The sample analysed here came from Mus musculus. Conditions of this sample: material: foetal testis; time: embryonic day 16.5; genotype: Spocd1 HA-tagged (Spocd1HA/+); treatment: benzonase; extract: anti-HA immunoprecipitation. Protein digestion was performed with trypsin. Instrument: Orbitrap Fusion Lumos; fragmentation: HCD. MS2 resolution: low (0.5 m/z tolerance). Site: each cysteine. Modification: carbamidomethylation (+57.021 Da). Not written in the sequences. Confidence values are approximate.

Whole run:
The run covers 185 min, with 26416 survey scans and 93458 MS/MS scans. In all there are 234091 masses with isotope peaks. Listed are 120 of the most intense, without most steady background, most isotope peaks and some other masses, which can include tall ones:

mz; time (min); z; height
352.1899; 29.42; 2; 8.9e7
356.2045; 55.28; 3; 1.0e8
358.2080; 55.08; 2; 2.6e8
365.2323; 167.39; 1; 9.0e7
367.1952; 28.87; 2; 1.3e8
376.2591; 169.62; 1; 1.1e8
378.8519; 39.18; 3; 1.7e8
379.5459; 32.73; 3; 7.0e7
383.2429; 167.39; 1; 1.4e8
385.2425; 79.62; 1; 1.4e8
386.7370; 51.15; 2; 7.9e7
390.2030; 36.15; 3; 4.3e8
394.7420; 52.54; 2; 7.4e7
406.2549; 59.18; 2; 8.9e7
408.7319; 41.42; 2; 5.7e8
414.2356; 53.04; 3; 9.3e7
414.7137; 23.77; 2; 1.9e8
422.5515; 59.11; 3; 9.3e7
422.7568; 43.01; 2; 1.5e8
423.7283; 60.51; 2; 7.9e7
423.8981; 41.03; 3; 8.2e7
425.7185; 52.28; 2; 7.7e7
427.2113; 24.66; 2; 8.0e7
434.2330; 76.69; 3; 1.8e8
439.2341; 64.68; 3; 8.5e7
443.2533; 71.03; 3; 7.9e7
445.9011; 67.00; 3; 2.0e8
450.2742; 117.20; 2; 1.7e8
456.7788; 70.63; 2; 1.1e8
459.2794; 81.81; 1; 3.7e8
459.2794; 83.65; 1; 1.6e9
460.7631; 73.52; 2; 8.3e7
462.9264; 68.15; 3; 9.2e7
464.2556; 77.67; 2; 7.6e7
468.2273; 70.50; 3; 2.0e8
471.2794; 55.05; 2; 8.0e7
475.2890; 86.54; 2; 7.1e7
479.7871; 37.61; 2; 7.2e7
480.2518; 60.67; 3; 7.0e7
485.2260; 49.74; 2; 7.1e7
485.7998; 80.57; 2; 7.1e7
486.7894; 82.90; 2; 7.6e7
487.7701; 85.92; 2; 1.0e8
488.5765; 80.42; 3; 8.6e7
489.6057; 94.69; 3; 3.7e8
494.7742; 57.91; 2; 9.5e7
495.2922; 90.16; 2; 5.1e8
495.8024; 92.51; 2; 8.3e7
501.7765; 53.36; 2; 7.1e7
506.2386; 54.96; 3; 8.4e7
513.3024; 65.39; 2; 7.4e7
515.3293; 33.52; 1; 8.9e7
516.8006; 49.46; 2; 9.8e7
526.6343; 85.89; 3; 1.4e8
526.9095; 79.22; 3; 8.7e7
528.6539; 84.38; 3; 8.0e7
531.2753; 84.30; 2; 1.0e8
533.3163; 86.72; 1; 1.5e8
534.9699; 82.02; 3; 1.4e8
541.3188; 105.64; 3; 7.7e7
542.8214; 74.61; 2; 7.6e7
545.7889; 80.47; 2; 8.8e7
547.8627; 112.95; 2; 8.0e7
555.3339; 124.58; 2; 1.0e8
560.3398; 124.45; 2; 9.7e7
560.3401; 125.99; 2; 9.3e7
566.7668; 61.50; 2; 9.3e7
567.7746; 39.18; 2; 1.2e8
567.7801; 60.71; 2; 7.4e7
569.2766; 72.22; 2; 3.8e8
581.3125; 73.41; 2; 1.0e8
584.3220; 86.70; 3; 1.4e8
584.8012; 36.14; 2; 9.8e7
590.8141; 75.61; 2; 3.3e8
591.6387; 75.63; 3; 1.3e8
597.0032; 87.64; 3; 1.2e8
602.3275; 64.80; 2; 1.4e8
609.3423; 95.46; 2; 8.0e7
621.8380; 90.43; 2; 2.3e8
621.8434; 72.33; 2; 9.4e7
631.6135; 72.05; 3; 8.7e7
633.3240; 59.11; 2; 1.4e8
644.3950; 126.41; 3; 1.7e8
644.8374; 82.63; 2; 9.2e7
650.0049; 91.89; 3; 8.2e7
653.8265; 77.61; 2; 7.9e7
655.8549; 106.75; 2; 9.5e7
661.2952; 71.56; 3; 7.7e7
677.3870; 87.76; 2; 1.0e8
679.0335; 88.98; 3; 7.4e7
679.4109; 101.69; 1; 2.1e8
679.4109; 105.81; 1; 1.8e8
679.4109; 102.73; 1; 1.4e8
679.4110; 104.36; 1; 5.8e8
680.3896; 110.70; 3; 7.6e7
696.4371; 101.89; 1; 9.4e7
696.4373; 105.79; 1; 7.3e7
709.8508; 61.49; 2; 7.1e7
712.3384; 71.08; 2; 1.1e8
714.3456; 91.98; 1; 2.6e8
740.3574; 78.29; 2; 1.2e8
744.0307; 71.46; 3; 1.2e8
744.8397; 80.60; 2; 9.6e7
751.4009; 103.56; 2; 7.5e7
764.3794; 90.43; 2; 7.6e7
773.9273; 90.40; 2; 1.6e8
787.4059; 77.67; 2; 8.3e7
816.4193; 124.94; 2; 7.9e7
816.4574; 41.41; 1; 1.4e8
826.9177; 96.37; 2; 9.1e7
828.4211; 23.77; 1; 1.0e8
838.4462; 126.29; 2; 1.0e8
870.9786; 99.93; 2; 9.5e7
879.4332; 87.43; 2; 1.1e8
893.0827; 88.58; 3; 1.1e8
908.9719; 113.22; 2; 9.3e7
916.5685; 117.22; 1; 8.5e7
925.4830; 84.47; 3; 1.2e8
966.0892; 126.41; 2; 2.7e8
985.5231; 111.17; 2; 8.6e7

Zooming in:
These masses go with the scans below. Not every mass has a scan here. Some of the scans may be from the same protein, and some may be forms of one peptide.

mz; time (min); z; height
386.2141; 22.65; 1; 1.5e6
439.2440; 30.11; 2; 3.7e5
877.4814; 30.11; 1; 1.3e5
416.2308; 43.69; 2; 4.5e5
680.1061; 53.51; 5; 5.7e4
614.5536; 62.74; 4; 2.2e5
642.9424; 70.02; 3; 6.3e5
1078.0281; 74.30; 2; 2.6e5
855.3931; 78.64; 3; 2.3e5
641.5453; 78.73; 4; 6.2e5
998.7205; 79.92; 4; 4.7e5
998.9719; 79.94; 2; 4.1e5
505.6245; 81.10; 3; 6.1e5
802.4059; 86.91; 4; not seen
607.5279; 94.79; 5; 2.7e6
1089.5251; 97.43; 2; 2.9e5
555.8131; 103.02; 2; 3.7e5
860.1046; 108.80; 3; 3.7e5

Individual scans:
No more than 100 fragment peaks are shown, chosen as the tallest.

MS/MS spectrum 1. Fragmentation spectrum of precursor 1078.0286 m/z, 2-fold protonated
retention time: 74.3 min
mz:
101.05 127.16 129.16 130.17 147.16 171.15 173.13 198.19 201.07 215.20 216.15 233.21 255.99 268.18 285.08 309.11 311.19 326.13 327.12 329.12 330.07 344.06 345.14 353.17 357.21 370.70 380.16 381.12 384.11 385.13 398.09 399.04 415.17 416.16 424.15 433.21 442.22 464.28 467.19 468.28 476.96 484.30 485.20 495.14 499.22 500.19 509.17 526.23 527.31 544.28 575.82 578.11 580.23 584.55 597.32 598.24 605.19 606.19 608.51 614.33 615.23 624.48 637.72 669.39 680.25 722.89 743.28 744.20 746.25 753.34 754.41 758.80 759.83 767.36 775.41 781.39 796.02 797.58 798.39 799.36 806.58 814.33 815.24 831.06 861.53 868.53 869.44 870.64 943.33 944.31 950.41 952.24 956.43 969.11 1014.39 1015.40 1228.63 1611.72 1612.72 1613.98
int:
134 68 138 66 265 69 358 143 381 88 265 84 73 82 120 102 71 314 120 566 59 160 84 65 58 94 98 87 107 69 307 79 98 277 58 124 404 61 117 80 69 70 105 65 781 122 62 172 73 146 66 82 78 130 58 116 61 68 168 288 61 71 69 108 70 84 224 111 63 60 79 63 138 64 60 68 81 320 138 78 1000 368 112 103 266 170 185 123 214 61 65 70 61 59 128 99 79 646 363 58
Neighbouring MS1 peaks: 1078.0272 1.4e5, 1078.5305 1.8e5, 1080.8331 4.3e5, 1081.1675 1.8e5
Plausible peptides:
- SLQSQPGTQTLAEAEDGPPTK - 0.99
Explained peaks: y1 147.16, a2 173.13, b2 201.07, b3-18 311.19, b3 329.12, y3 345.14, b4-18 398.09, b4 416.16, y4-18 424.15, y4 442.22, y5 499.22, y5 isotope 500.19, b5-18 526.23, b5 544.28, y6-17 597.32, y6 614.33, y6 isotope 615.23, b7-18 680.25, y7 743.28, y7 isotope 744.20, b8-18 781.39, y16-18^2 797.58, b8 799.36, y16^2 806.58, y8 814.33, y8 isotope 815.24, y17-18^2 861.53, y9 943.33, y9 isotope 944.31, y10 1014.39, y10 isotope 1015.40, y12 1228.63, y16 1611.72, y16 isotope 1612.72

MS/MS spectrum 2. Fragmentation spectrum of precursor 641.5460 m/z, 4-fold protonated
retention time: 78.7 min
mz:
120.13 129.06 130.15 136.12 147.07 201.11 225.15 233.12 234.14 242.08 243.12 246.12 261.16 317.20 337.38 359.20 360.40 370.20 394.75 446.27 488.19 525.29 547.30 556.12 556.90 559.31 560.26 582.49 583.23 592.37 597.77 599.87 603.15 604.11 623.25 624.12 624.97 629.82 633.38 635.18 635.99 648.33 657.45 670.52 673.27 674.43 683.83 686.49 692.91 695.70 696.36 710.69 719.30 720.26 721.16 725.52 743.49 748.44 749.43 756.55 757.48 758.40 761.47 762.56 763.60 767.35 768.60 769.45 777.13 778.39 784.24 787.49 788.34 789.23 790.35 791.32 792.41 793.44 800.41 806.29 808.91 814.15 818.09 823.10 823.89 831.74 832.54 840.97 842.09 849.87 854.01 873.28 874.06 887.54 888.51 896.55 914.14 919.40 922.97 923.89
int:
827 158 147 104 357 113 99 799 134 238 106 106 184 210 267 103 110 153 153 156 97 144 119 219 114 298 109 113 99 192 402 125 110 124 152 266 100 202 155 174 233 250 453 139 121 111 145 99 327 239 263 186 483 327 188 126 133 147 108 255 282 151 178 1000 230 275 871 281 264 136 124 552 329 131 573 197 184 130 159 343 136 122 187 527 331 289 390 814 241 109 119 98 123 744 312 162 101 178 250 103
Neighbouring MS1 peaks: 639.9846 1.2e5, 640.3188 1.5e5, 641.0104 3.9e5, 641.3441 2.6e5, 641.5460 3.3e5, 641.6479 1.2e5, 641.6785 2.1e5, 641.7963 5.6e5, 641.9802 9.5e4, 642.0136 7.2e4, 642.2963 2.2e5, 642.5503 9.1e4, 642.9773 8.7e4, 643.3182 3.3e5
Plausible peptides:
- FIEEESLRDHDSDAEACLEAVK - 0.99
Explained peaks: imm. F 120.13, y1 147.07, a2 233.12, y2 246.12, b2 261.16, y3 317.20, y4 446.27, y5 559.31, y5 isotope 560.26, b5 648.33, b11^2 686.49, y6 719.30, y20^3 768.60, b13^2 787.49, y7 790.35, y7 isotope 791.32, y21^3 or b21^3 806.29, b14^2 823.10, b15^2 887.54, y8 919.40, b16^2 922.97

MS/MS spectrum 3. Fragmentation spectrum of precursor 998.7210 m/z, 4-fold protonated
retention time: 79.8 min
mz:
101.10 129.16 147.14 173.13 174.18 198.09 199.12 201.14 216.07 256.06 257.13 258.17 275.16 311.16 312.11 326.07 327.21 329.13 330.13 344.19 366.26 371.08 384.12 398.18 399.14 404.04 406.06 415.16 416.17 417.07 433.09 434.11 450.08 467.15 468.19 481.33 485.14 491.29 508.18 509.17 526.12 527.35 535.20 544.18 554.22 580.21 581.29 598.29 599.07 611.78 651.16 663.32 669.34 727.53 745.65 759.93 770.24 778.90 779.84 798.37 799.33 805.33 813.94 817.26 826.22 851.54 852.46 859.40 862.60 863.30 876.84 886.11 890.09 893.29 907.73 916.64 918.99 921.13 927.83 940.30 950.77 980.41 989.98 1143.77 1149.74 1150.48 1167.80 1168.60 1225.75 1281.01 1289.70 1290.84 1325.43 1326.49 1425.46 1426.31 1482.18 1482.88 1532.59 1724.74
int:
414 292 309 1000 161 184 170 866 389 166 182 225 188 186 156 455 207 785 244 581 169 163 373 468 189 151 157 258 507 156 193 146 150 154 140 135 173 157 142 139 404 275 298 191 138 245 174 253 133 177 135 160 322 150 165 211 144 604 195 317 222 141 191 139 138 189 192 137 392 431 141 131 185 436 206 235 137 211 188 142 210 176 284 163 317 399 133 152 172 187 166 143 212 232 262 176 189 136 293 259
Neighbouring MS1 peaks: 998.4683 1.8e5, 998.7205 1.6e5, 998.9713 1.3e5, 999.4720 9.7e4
Plausible peptides:
- SLQSQPGTQTLAEAEDGPPTKQVCEDSLETEKMEQK selected as M+2 - 0.95
Explained peaks: b2^2 101.10, y1 147.14, a2 173.13, b2 201.14, y2-18 257.13, y2 275.16, b3-18 311.16, b3 329.13, b4-18 398.18, y3 404.04, b4 416.17, b4 isotope 417.07, b5-18 526.12, y4 535.20, b5 544.18, y10^2 611.78, y5 663.32, y11^2 669.34, y19^3 759.93, y20^3 778.90, y13^2 813.94, y21^3 817.26, y14^2 863.30, y7 893.29, y31^3 1149.74, y20^2 1167.80, y22^2 1289.70, y26^2 1482.18

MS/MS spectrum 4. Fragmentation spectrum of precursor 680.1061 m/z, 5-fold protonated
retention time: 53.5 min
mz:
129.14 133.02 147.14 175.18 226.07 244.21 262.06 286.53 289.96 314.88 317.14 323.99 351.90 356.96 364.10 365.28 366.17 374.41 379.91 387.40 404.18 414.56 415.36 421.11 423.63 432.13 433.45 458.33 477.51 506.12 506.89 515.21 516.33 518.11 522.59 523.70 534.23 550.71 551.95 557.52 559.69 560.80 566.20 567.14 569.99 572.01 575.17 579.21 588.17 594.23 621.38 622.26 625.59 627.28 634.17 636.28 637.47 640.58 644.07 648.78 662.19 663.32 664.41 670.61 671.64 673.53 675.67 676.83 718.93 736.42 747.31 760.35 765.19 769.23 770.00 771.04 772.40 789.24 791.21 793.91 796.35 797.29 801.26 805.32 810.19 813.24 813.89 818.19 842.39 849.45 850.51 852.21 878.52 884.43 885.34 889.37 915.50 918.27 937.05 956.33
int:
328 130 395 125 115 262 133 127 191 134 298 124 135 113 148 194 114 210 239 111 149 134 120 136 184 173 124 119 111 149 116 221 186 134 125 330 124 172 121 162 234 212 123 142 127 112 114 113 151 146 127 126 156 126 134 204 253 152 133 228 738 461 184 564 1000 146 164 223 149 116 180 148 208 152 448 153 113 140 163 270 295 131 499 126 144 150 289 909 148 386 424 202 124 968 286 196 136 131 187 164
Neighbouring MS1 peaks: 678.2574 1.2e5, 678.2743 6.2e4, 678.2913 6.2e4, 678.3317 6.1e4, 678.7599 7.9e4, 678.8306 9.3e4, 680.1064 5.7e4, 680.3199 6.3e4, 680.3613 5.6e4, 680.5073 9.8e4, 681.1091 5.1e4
Plausible peptides:
- KPPHEGTPSERPTEGVCTYCSHEIQDCPK - 0.99
Explained peaks: y1-18 129.14, y1 147.14, b2 or y2-18 226.07, y2 244.21, b7^2 374.41, y3 404.18, b7 747.31, y6 760.35, b14^2 772.40, b15^2 801.26, y13^2 849.45, b16^2 850.51, y22^3 884.43, y7 889.37

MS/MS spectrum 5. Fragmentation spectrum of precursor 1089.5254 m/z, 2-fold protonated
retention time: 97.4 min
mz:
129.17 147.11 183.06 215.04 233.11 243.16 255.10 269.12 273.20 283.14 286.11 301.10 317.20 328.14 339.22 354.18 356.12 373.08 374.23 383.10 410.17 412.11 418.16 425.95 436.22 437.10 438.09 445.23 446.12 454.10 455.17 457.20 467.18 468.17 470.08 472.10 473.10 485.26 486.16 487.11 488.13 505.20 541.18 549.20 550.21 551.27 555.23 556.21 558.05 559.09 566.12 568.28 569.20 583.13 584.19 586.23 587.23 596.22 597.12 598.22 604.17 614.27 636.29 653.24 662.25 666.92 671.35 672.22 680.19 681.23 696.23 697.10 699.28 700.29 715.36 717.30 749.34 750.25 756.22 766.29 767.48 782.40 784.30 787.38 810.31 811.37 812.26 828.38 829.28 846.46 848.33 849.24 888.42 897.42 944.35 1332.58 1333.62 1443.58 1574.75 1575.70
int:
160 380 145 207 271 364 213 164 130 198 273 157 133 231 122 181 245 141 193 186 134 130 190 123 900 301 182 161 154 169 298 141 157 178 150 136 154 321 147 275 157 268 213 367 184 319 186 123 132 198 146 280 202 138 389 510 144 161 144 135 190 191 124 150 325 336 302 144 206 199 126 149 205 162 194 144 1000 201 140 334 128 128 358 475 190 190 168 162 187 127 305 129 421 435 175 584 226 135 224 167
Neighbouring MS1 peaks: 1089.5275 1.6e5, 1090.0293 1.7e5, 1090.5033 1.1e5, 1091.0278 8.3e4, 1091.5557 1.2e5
Plausible peptides:
- MTANSVLEPGNSEVSLICEK - 0.99
Explained peaks: y1 147.11, b2-18 215.04, b2 233.11, b3-18 286.11, b4 418.16, y3 436.22, y3 isotope 437.10, b5-18 487.11, b5 505.20, y4 549.20, b6-18 586.23, b6 604.17, y5 662.25, y12^2 666.92, b7-18 699.28, b7 717.30, y6 749.34, y6 isotope 750.25, b8-18 828.38, b8-17 829.28, b8 846.46, y7 848.33, y7 isotope 849.24, y12 1332.58, y12 isotope 1333.62, y13-18 1443.58, y14 1574.75, y14 isotope 1575.70

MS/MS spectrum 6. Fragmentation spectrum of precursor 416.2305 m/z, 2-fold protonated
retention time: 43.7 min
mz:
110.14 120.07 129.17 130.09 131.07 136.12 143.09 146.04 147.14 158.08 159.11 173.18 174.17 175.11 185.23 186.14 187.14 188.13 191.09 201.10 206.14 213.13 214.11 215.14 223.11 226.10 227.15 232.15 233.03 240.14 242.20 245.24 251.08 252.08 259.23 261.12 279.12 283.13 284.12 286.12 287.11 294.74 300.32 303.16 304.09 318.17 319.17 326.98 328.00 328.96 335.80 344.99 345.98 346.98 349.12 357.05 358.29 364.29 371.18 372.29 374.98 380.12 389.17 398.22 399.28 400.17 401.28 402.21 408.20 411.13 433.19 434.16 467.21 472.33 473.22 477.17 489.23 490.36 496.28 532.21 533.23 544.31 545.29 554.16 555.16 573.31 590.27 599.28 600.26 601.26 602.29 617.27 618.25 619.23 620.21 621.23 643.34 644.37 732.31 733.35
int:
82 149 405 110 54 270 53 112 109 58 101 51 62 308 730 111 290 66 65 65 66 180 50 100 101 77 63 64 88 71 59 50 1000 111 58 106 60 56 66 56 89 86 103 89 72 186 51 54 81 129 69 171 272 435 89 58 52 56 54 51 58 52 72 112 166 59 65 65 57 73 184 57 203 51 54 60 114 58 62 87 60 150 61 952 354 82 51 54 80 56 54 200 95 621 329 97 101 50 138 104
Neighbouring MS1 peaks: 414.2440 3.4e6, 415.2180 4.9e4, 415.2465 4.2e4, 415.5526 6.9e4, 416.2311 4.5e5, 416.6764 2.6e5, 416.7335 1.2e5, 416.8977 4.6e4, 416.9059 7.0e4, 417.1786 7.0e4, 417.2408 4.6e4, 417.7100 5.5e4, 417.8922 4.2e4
Plausible peptides:
- VLSVDGNK - 0.99
Explained peaks: y1-18 129.17, y1 147.14, a2 185.23, b2 213.13, y2 261.12, b3 300.32, y3 318.17, b4 399.28, b4 isotope 400.17, y4 433.19, y4 isotope 434.16, b5-18 496.28, y5 532.21, y6 619.23, y6 isotope 620.21, y7 732.31

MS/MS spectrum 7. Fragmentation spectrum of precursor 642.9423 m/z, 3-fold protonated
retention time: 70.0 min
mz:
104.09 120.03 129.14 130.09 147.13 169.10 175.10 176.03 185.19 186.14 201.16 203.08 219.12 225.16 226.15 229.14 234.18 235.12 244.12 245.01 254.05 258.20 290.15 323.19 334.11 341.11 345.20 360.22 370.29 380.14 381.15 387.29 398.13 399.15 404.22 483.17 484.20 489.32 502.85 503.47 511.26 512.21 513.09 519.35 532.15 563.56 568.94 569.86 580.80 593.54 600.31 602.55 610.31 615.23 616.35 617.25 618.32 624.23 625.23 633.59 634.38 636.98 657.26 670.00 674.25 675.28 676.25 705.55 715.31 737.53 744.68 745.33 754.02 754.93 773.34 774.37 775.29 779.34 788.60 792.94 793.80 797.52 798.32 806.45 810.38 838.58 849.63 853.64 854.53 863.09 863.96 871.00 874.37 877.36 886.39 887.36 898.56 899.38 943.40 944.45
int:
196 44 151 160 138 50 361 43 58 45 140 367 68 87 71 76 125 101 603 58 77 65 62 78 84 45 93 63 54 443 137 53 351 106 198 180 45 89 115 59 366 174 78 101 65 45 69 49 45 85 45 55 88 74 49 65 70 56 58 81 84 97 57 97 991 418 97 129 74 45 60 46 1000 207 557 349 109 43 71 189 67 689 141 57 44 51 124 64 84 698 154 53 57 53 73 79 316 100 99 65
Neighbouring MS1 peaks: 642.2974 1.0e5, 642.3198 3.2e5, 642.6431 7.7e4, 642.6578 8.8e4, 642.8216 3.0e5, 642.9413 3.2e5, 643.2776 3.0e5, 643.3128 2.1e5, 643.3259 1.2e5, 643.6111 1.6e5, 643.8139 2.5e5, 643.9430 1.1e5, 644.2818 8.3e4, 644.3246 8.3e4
Plausible peptides:
- MAMSPASDDRCWN(deam)GISK - 0.98
Explained peaks: imm. M 104.09, y1-18 129.14, y1-17 130.09, y1 147.13, a2 175.10, b2 203.08, y2 234.18, b3 334.11, y4 404.22, y8^2 511.26, y5 519.35, y9^2 568.94, precursor-18^3 636.98, y11^2 670.00, y12^2 or y6 705.55, y13^2 754.02, y14^2 797.52, y15^2 863.09, y16^2 898.56

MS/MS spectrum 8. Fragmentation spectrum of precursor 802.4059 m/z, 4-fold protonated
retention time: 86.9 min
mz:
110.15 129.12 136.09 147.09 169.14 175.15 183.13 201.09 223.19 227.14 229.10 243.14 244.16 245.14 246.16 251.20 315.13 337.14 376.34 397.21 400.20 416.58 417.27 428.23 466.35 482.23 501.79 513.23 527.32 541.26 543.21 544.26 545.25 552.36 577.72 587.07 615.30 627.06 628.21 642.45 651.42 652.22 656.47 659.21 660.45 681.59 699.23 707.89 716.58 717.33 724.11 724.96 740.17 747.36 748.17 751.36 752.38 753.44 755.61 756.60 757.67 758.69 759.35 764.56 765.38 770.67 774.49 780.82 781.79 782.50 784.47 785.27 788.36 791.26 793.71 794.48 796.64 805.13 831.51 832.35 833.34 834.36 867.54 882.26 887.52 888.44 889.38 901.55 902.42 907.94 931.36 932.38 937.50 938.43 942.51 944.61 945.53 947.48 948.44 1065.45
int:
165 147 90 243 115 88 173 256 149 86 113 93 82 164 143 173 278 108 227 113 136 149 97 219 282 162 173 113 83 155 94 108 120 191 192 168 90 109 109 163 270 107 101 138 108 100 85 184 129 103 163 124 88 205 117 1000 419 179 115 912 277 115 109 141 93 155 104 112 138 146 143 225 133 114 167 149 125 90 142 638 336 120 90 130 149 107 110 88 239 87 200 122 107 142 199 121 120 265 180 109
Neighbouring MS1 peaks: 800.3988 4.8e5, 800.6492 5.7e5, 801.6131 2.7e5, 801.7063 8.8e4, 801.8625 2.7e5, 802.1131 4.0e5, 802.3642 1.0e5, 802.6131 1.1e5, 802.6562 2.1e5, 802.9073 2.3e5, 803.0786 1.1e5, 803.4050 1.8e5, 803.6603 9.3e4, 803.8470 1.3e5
Plausible peptides:
- RTSAETADVATSELLVNQASTNPVPGDGLHR - 0.99
Explained peaks: imm. H 110.15, a1 129.12, y1 175.15, b9^2 466.35, y4 482.23, b5 545.25, b11^2 552.36, y7 751.36, y7 isotope 752.38, y15^2 781.79, y16^2 831.51, b8 832.35, b8 isotope 833.34, b9 or y27^3 931.36, y9 947.48, y9 isotope 948.44

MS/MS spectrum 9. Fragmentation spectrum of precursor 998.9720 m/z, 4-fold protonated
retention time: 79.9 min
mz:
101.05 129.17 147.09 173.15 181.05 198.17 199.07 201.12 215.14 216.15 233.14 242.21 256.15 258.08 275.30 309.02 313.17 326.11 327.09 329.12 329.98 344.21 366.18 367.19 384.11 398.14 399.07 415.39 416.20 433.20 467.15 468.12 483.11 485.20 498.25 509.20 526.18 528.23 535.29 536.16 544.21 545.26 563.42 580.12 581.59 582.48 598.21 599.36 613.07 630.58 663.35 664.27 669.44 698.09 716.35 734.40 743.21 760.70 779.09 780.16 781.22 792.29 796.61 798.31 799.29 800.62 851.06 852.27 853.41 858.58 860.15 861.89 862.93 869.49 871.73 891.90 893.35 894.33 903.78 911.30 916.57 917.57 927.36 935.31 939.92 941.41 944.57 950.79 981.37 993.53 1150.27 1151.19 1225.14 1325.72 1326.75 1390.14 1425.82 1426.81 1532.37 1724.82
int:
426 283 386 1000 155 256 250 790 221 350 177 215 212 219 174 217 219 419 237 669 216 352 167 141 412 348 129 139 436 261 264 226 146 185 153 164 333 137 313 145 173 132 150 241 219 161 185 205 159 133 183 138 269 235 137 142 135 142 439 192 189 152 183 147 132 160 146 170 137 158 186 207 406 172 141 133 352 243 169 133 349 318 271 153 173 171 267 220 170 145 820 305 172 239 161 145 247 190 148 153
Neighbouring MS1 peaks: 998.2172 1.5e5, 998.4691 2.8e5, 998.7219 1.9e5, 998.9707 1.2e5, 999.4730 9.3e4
Plausible peptides:
- SLQSQPGTQTLAEAEDGPPTKQVCEDSLETEKMEQK selected as M+3 - 0.98
Explained peaks: b2^2 101.05, y1 147.09, a2 173.15, b2 201.12, y2-17 258.08, b3 329.12, b4-18 398.14, b4-18 isotope 399.07, b4 416.20, b5-18 526.18, y4 535.29, y4 isotope 536.16, b5 544.21, y5 663.35, y11^2 669.44, y20^3 779.09, y6 792.29, y7 893.35, y7 isotope 894.33, b9 or y15^2 927.36, y21^2 1225.14, y27^2 1532.37

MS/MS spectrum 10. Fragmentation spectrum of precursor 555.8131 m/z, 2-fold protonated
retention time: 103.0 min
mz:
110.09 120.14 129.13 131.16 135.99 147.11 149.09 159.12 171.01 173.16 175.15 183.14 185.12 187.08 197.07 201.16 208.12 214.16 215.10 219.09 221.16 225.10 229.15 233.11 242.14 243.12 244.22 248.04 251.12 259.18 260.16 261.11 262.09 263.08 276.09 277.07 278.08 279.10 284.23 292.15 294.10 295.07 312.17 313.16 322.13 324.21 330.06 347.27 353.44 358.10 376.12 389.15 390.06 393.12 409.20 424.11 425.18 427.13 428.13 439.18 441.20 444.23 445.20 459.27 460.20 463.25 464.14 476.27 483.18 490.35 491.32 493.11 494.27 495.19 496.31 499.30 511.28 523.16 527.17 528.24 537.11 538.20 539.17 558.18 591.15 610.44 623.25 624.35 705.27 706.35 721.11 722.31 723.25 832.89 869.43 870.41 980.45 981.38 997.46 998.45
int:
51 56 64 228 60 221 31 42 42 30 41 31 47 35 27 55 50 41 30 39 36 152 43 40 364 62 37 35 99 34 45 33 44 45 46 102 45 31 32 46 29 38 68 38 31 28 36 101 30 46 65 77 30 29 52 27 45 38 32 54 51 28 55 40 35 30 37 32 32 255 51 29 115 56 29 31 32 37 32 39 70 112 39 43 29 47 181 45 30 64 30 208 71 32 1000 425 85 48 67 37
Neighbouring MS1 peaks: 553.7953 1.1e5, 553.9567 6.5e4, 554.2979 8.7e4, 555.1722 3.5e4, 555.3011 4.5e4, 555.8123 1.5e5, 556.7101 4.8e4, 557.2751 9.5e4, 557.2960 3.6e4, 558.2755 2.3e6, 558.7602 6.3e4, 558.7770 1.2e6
Plausible peptides:
- IQFVEFSIK - 0.99
Explained peaks: y1 147.11, a2 214.16, b2-17 225.10, b2 242.14, y2 260.16, y3 347.27, b3 389.15, y4-18 476.27, y8-18^2 490.35, y4 494.27, y5 623.25, y5 isotope 624.35, y6 722.31, y6 isotope 723.25, y7 869.43, y7 isotope 870.41, y8-17 980.45, y8-17 isotope 981.38, y8 997.46, y8 isotope 998.45

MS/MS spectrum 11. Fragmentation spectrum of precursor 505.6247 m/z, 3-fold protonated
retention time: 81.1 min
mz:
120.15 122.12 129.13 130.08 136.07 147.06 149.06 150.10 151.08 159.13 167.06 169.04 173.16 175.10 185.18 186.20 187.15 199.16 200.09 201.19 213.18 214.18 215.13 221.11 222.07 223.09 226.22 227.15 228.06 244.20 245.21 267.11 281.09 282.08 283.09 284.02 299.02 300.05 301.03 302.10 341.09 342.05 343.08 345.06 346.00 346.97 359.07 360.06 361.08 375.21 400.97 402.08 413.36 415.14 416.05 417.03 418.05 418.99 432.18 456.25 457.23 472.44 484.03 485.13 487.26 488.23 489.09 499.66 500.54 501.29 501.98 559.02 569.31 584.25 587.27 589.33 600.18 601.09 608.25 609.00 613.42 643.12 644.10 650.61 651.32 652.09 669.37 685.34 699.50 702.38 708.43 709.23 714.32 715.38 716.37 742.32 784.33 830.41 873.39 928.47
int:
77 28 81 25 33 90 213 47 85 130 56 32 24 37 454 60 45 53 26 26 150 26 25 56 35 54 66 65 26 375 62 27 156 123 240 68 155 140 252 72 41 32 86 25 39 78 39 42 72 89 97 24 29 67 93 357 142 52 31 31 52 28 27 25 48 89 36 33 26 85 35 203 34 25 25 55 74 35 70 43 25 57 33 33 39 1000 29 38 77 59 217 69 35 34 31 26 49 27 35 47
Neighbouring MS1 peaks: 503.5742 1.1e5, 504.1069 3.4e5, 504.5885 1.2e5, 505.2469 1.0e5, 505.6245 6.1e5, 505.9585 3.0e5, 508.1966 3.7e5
Plausible peptides:
- VLSVDGNKITIMPK - 0.99
Explained peaks: y1-18 129.13, y1 147.06, a2 185.18, b2 213.18, y2 244.20, b3-17 283.09, b7^2 343.08, y3 375.21, y7^2 416.05, y4 488.23, y4 isotope 489.09, y9^2 501.29, y10^2 559.02, y5 589.33, y12^2 652.09, y6 702.38, y13^2 708.43, y7 830.41

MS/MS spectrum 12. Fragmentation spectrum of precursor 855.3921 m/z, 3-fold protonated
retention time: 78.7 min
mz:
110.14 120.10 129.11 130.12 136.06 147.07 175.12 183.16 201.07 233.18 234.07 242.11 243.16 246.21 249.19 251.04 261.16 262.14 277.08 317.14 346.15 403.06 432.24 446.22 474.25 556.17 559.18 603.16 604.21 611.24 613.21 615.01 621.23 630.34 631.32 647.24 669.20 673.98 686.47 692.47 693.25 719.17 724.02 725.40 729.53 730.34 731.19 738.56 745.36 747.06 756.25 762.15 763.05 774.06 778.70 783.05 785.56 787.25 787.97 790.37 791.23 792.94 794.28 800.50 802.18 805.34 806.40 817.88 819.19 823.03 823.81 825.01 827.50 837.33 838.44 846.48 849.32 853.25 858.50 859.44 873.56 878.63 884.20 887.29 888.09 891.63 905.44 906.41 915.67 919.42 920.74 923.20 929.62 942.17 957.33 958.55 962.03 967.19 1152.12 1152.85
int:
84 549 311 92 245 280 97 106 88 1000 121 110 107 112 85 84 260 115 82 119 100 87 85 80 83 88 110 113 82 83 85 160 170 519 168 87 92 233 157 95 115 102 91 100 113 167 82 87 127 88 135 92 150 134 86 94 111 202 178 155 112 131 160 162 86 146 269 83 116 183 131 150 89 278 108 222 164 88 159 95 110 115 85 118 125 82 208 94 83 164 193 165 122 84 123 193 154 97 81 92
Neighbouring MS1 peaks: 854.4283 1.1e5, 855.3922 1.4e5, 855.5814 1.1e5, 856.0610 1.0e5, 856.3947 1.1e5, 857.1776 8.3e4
Plausible peptides:
- FIEEESLRDHDSDAEACLEAVK selected as M+1 - 0.99
Explained peaks: imm. H 110.14, imm. F 120.10, y1-18 129.11, y1 147.07, a2 233.18, y2 246.21, b2 261.16, y3 317.14, y4 446.22, y5 559.18, b5-18 630.34, b5-18 isotope 631.32, b11^2 686.47, y6 719.17, b13^2 787.25, y7 790.37, b14^2 823.03, y15^2 858.50, b15^2 887.29, y8 919.42, b16^2 923.20, y17^2 958.55, y20^2 1152.12

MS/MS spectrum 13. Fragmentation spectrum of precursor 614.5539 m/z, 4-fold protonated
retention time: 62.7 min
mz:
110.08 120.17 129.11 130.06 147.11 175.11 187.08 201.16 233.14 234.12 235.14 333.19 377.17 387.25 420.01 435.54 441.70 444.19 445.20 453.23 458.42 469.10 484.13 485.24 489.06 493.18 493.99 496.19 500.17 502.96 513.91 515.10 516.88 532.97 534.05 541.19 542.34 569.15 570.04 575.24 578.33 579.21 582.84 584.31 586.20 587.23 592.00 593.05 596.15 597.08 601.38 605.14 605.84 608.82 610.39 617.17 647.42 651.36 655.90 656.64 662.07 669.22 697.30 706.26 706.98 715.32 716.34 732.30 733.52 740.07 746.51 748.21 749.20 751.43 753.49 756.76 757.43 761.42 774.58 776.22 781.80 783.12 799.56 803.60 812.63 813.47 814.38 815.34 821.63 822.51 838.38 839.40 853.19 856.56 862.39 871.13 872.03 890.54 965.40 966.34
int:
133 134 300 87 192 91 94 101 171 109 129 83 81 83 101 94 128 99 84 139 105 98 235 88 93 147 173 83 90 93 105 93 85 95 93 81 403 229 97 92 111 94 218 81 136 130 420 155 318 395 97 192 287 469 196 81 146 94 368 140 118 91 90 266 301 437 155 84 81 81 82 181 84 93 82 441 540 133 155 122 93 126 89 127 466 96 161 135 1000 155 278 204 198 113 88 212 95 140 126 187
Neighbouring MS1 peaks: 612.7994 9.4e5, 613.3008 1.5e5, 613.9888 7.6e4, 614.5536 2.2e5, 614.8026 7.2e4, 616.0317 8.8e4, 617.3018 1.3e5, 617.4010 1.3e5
Plausible peptides:
- GAEKTEVVETTQVYTEEETRR - 0.99
Explained peaks: b2 129.11, y1 175.11, y9^2 592.00, y10^2 655.90, b7 715.32, b7 isotope 716.34, y12^2 756.76, b8 814.38, y13^2 821.63, y14^2 871.13

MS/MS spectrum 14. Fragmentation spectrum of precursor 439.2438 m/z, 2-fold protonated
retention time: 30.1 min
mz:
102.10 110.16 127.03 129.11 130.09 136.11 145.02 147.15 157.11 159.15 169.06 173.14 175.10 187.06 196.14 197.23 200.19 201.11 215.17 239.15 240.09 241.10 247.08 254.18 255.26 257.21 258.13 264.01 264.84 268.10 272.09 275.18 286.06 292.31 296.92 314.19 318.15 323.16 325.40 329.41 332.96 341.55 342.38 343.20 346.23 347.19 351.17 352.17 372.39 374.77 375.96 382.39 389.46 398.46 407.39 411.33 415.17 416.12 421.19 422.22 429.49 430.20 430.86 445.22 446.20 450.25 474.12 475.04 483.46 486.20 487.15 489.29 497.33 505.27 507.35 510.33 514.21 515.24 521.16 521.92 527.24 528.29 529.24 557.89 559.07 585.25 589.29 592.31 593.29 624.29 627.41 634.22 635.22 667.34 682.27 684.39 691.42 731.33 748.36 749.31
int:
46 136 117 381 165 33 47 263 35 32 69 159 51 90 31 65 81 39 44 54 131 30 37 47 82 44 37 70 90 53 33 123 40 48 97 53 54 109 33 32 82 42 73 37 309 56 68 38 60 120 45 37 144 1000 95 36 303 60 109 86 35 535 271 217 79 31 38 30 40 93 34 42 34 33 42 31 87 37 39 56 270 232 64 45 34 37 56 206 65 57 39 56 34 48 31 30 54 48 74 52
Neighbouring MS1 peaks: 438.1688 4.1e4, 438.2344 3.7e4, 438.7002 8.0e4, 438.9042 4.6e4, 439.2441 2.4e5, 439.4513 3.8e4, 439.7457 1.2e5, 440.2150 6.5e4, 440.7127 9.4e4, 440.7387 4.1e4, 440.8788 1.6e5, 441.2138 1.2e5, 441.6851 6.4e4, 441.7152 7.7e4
Plausible peptides:
- EGVM(ox)VAKK - 0.99
Explained peaks: a1 102.10, y1-18 129.11, y1 147.15, a2 159.15, b2-18 169.06, b2 187.06, y2-18 257.21, b3-18 268.10, y2 275.18, b3 286.06, y5^2 296.92, y3 346.23, y7^2 374.77, b4-18 415.17, b4-18 isotope 416.12, precursor-18^2 430.20, y4 445.22, y4 isotope 446.20, b5-18 514.21, b5-18 isotope 515.24, b6-18 585.25, y5 592.31, y5 isotope 593.29, y6 691.42, b7 731.33

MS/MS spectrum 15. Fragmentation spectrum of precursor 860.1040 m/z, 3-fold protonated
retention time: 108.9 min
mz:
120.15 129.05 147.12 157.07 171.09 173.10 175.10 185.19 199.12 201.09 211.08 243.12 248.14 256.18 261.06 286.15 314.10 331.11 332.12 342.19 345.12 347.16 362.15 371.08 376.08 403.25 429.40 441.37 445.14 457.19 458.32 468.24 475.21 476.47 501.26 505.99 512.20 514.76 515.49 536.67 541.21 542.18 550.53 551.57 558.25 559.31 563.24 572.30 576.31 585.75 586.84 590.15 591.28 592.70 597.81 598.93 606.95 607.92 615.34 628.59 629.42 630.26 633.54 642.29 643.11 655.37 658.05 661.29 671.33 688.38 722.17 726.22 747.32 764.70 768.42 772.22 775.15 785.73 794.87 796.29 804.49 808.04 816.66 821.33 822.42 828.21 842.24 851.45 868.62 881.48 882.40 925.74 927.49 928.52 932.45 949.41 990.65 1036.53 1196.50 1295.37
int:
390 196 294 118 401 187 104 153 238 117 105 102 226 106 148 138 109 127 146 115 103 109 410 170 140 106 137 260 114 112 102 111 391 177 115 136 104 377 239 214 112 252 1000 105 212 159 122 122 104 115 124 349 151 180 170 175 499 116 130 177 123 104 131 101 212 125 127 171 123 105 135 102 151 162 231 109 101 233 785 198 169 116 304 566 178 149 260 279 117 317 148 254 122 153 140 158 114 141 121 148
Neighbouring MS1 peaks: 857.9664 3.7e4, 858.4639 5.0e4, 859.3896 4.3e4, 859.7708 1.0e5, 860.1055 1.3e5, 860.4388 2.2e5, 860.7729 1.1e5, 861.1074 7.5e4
Plausible peptides:
- TAKQEPLLFALAVCSQCADINTK - 0.99
Explained peaks: imm. F 120.15, y1-18 129.05, y1 147.12, b2 173.10, y2 248.14, y3-17 345.12, y3 362.15, b8^2 441.37, y4 475.21, b9^2 514.76, b5-17 541.21, b10^2 550.53, b5 558.25, y5-18 572.30, y5 590.15, y5 isotope 591.28, b11^2 606.95, b12^2 642.29, b6 655.37, y6 661.29, b7 768.42, y7 821.33, y7 isotope 822.42, b8 881.48, b8 isotope 882.40, y8 949.41, y9 1036.53, y10 1196.50

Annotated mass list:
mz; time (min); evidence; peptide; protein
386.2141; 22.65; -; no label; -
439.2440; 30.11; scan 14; EGVM(ox)VAKK; Plec (or a close relative)
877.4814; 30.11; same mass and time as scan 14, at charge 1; EGVM(ox)VAKK; Plec (or a close relative)
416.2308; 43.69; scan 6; VLSVDGNK; Supt5h
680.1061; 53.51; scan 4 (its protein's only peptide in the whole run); KPPHEGTPSERPTEGVCTYCSHEIQDCPK; Znf185 (rests on one peptide)
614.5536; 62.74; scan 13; GAEKTEVVETTQVYTEEETRR; Plec
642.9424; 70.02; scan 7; MAMSPASDDRCWN(deam)GISK; Gpc1
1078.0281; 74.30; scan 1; SLQSQPGTQTLAEAEDGPPTK; Toe1
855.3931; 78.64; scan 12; FIEEESLRDHDSDAEACLEAVK selected as M+1; Ferry3
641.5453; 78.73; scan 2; FIEEESLRDHDSDAEACLEAVK; Ferry3
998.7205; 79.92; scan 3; SLQSQPGTQTLAEAEDGPPTKQVCEDSLETEKMEQK selected as M+2; Toe1
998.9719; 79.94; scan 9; SLQSQPGTQTLAEAEDGPPTKQVCEDSLETEKMEQK selected as M+3; Toe1
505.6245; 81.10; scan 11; VLSVDGNKITIMPK; Supt5h
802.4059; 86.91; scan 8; RTSAETADVATSELLVNQASTNPVPGDGLHR; Toe1
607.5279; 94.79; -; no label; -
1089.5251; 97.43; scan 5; MTANSVLEPGNSEVSLICEK; RO60
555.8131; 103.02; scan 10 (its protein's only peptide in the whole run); IQFVEFSIK; Ct45a (rests on one peptide)
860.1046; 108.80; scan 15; TAKQEPLLFALAVCSQCADINTK; RO60

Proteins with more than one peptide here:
- Scans 1, 3, 8 and 9: 3 peptides of Target of EGR1 protein 1 (Toe1, Q9D2E2). These scans cover residues 349-384 and 410-440 of its 511 residues.
- Scans 5 and 15: 2 peptides of RNA-binding protein Ro60 (RO60, O08848). These scans cover residues 86-108 and 288-307 of its 538 residues.
- Scans 6 and 11: 2 peptides of Transcription elongation factor SPT5 (Supt5h, O55201). These scans cover residues 438-451 of its 1082 residues.
- Scans 13 and 14: 2 peptides of Plectin (Plec, Q9QXS1). These scans cover residues 22-29 and 3689-3709 of its 4691 residues. 1 of the peptides could also come from a close relative.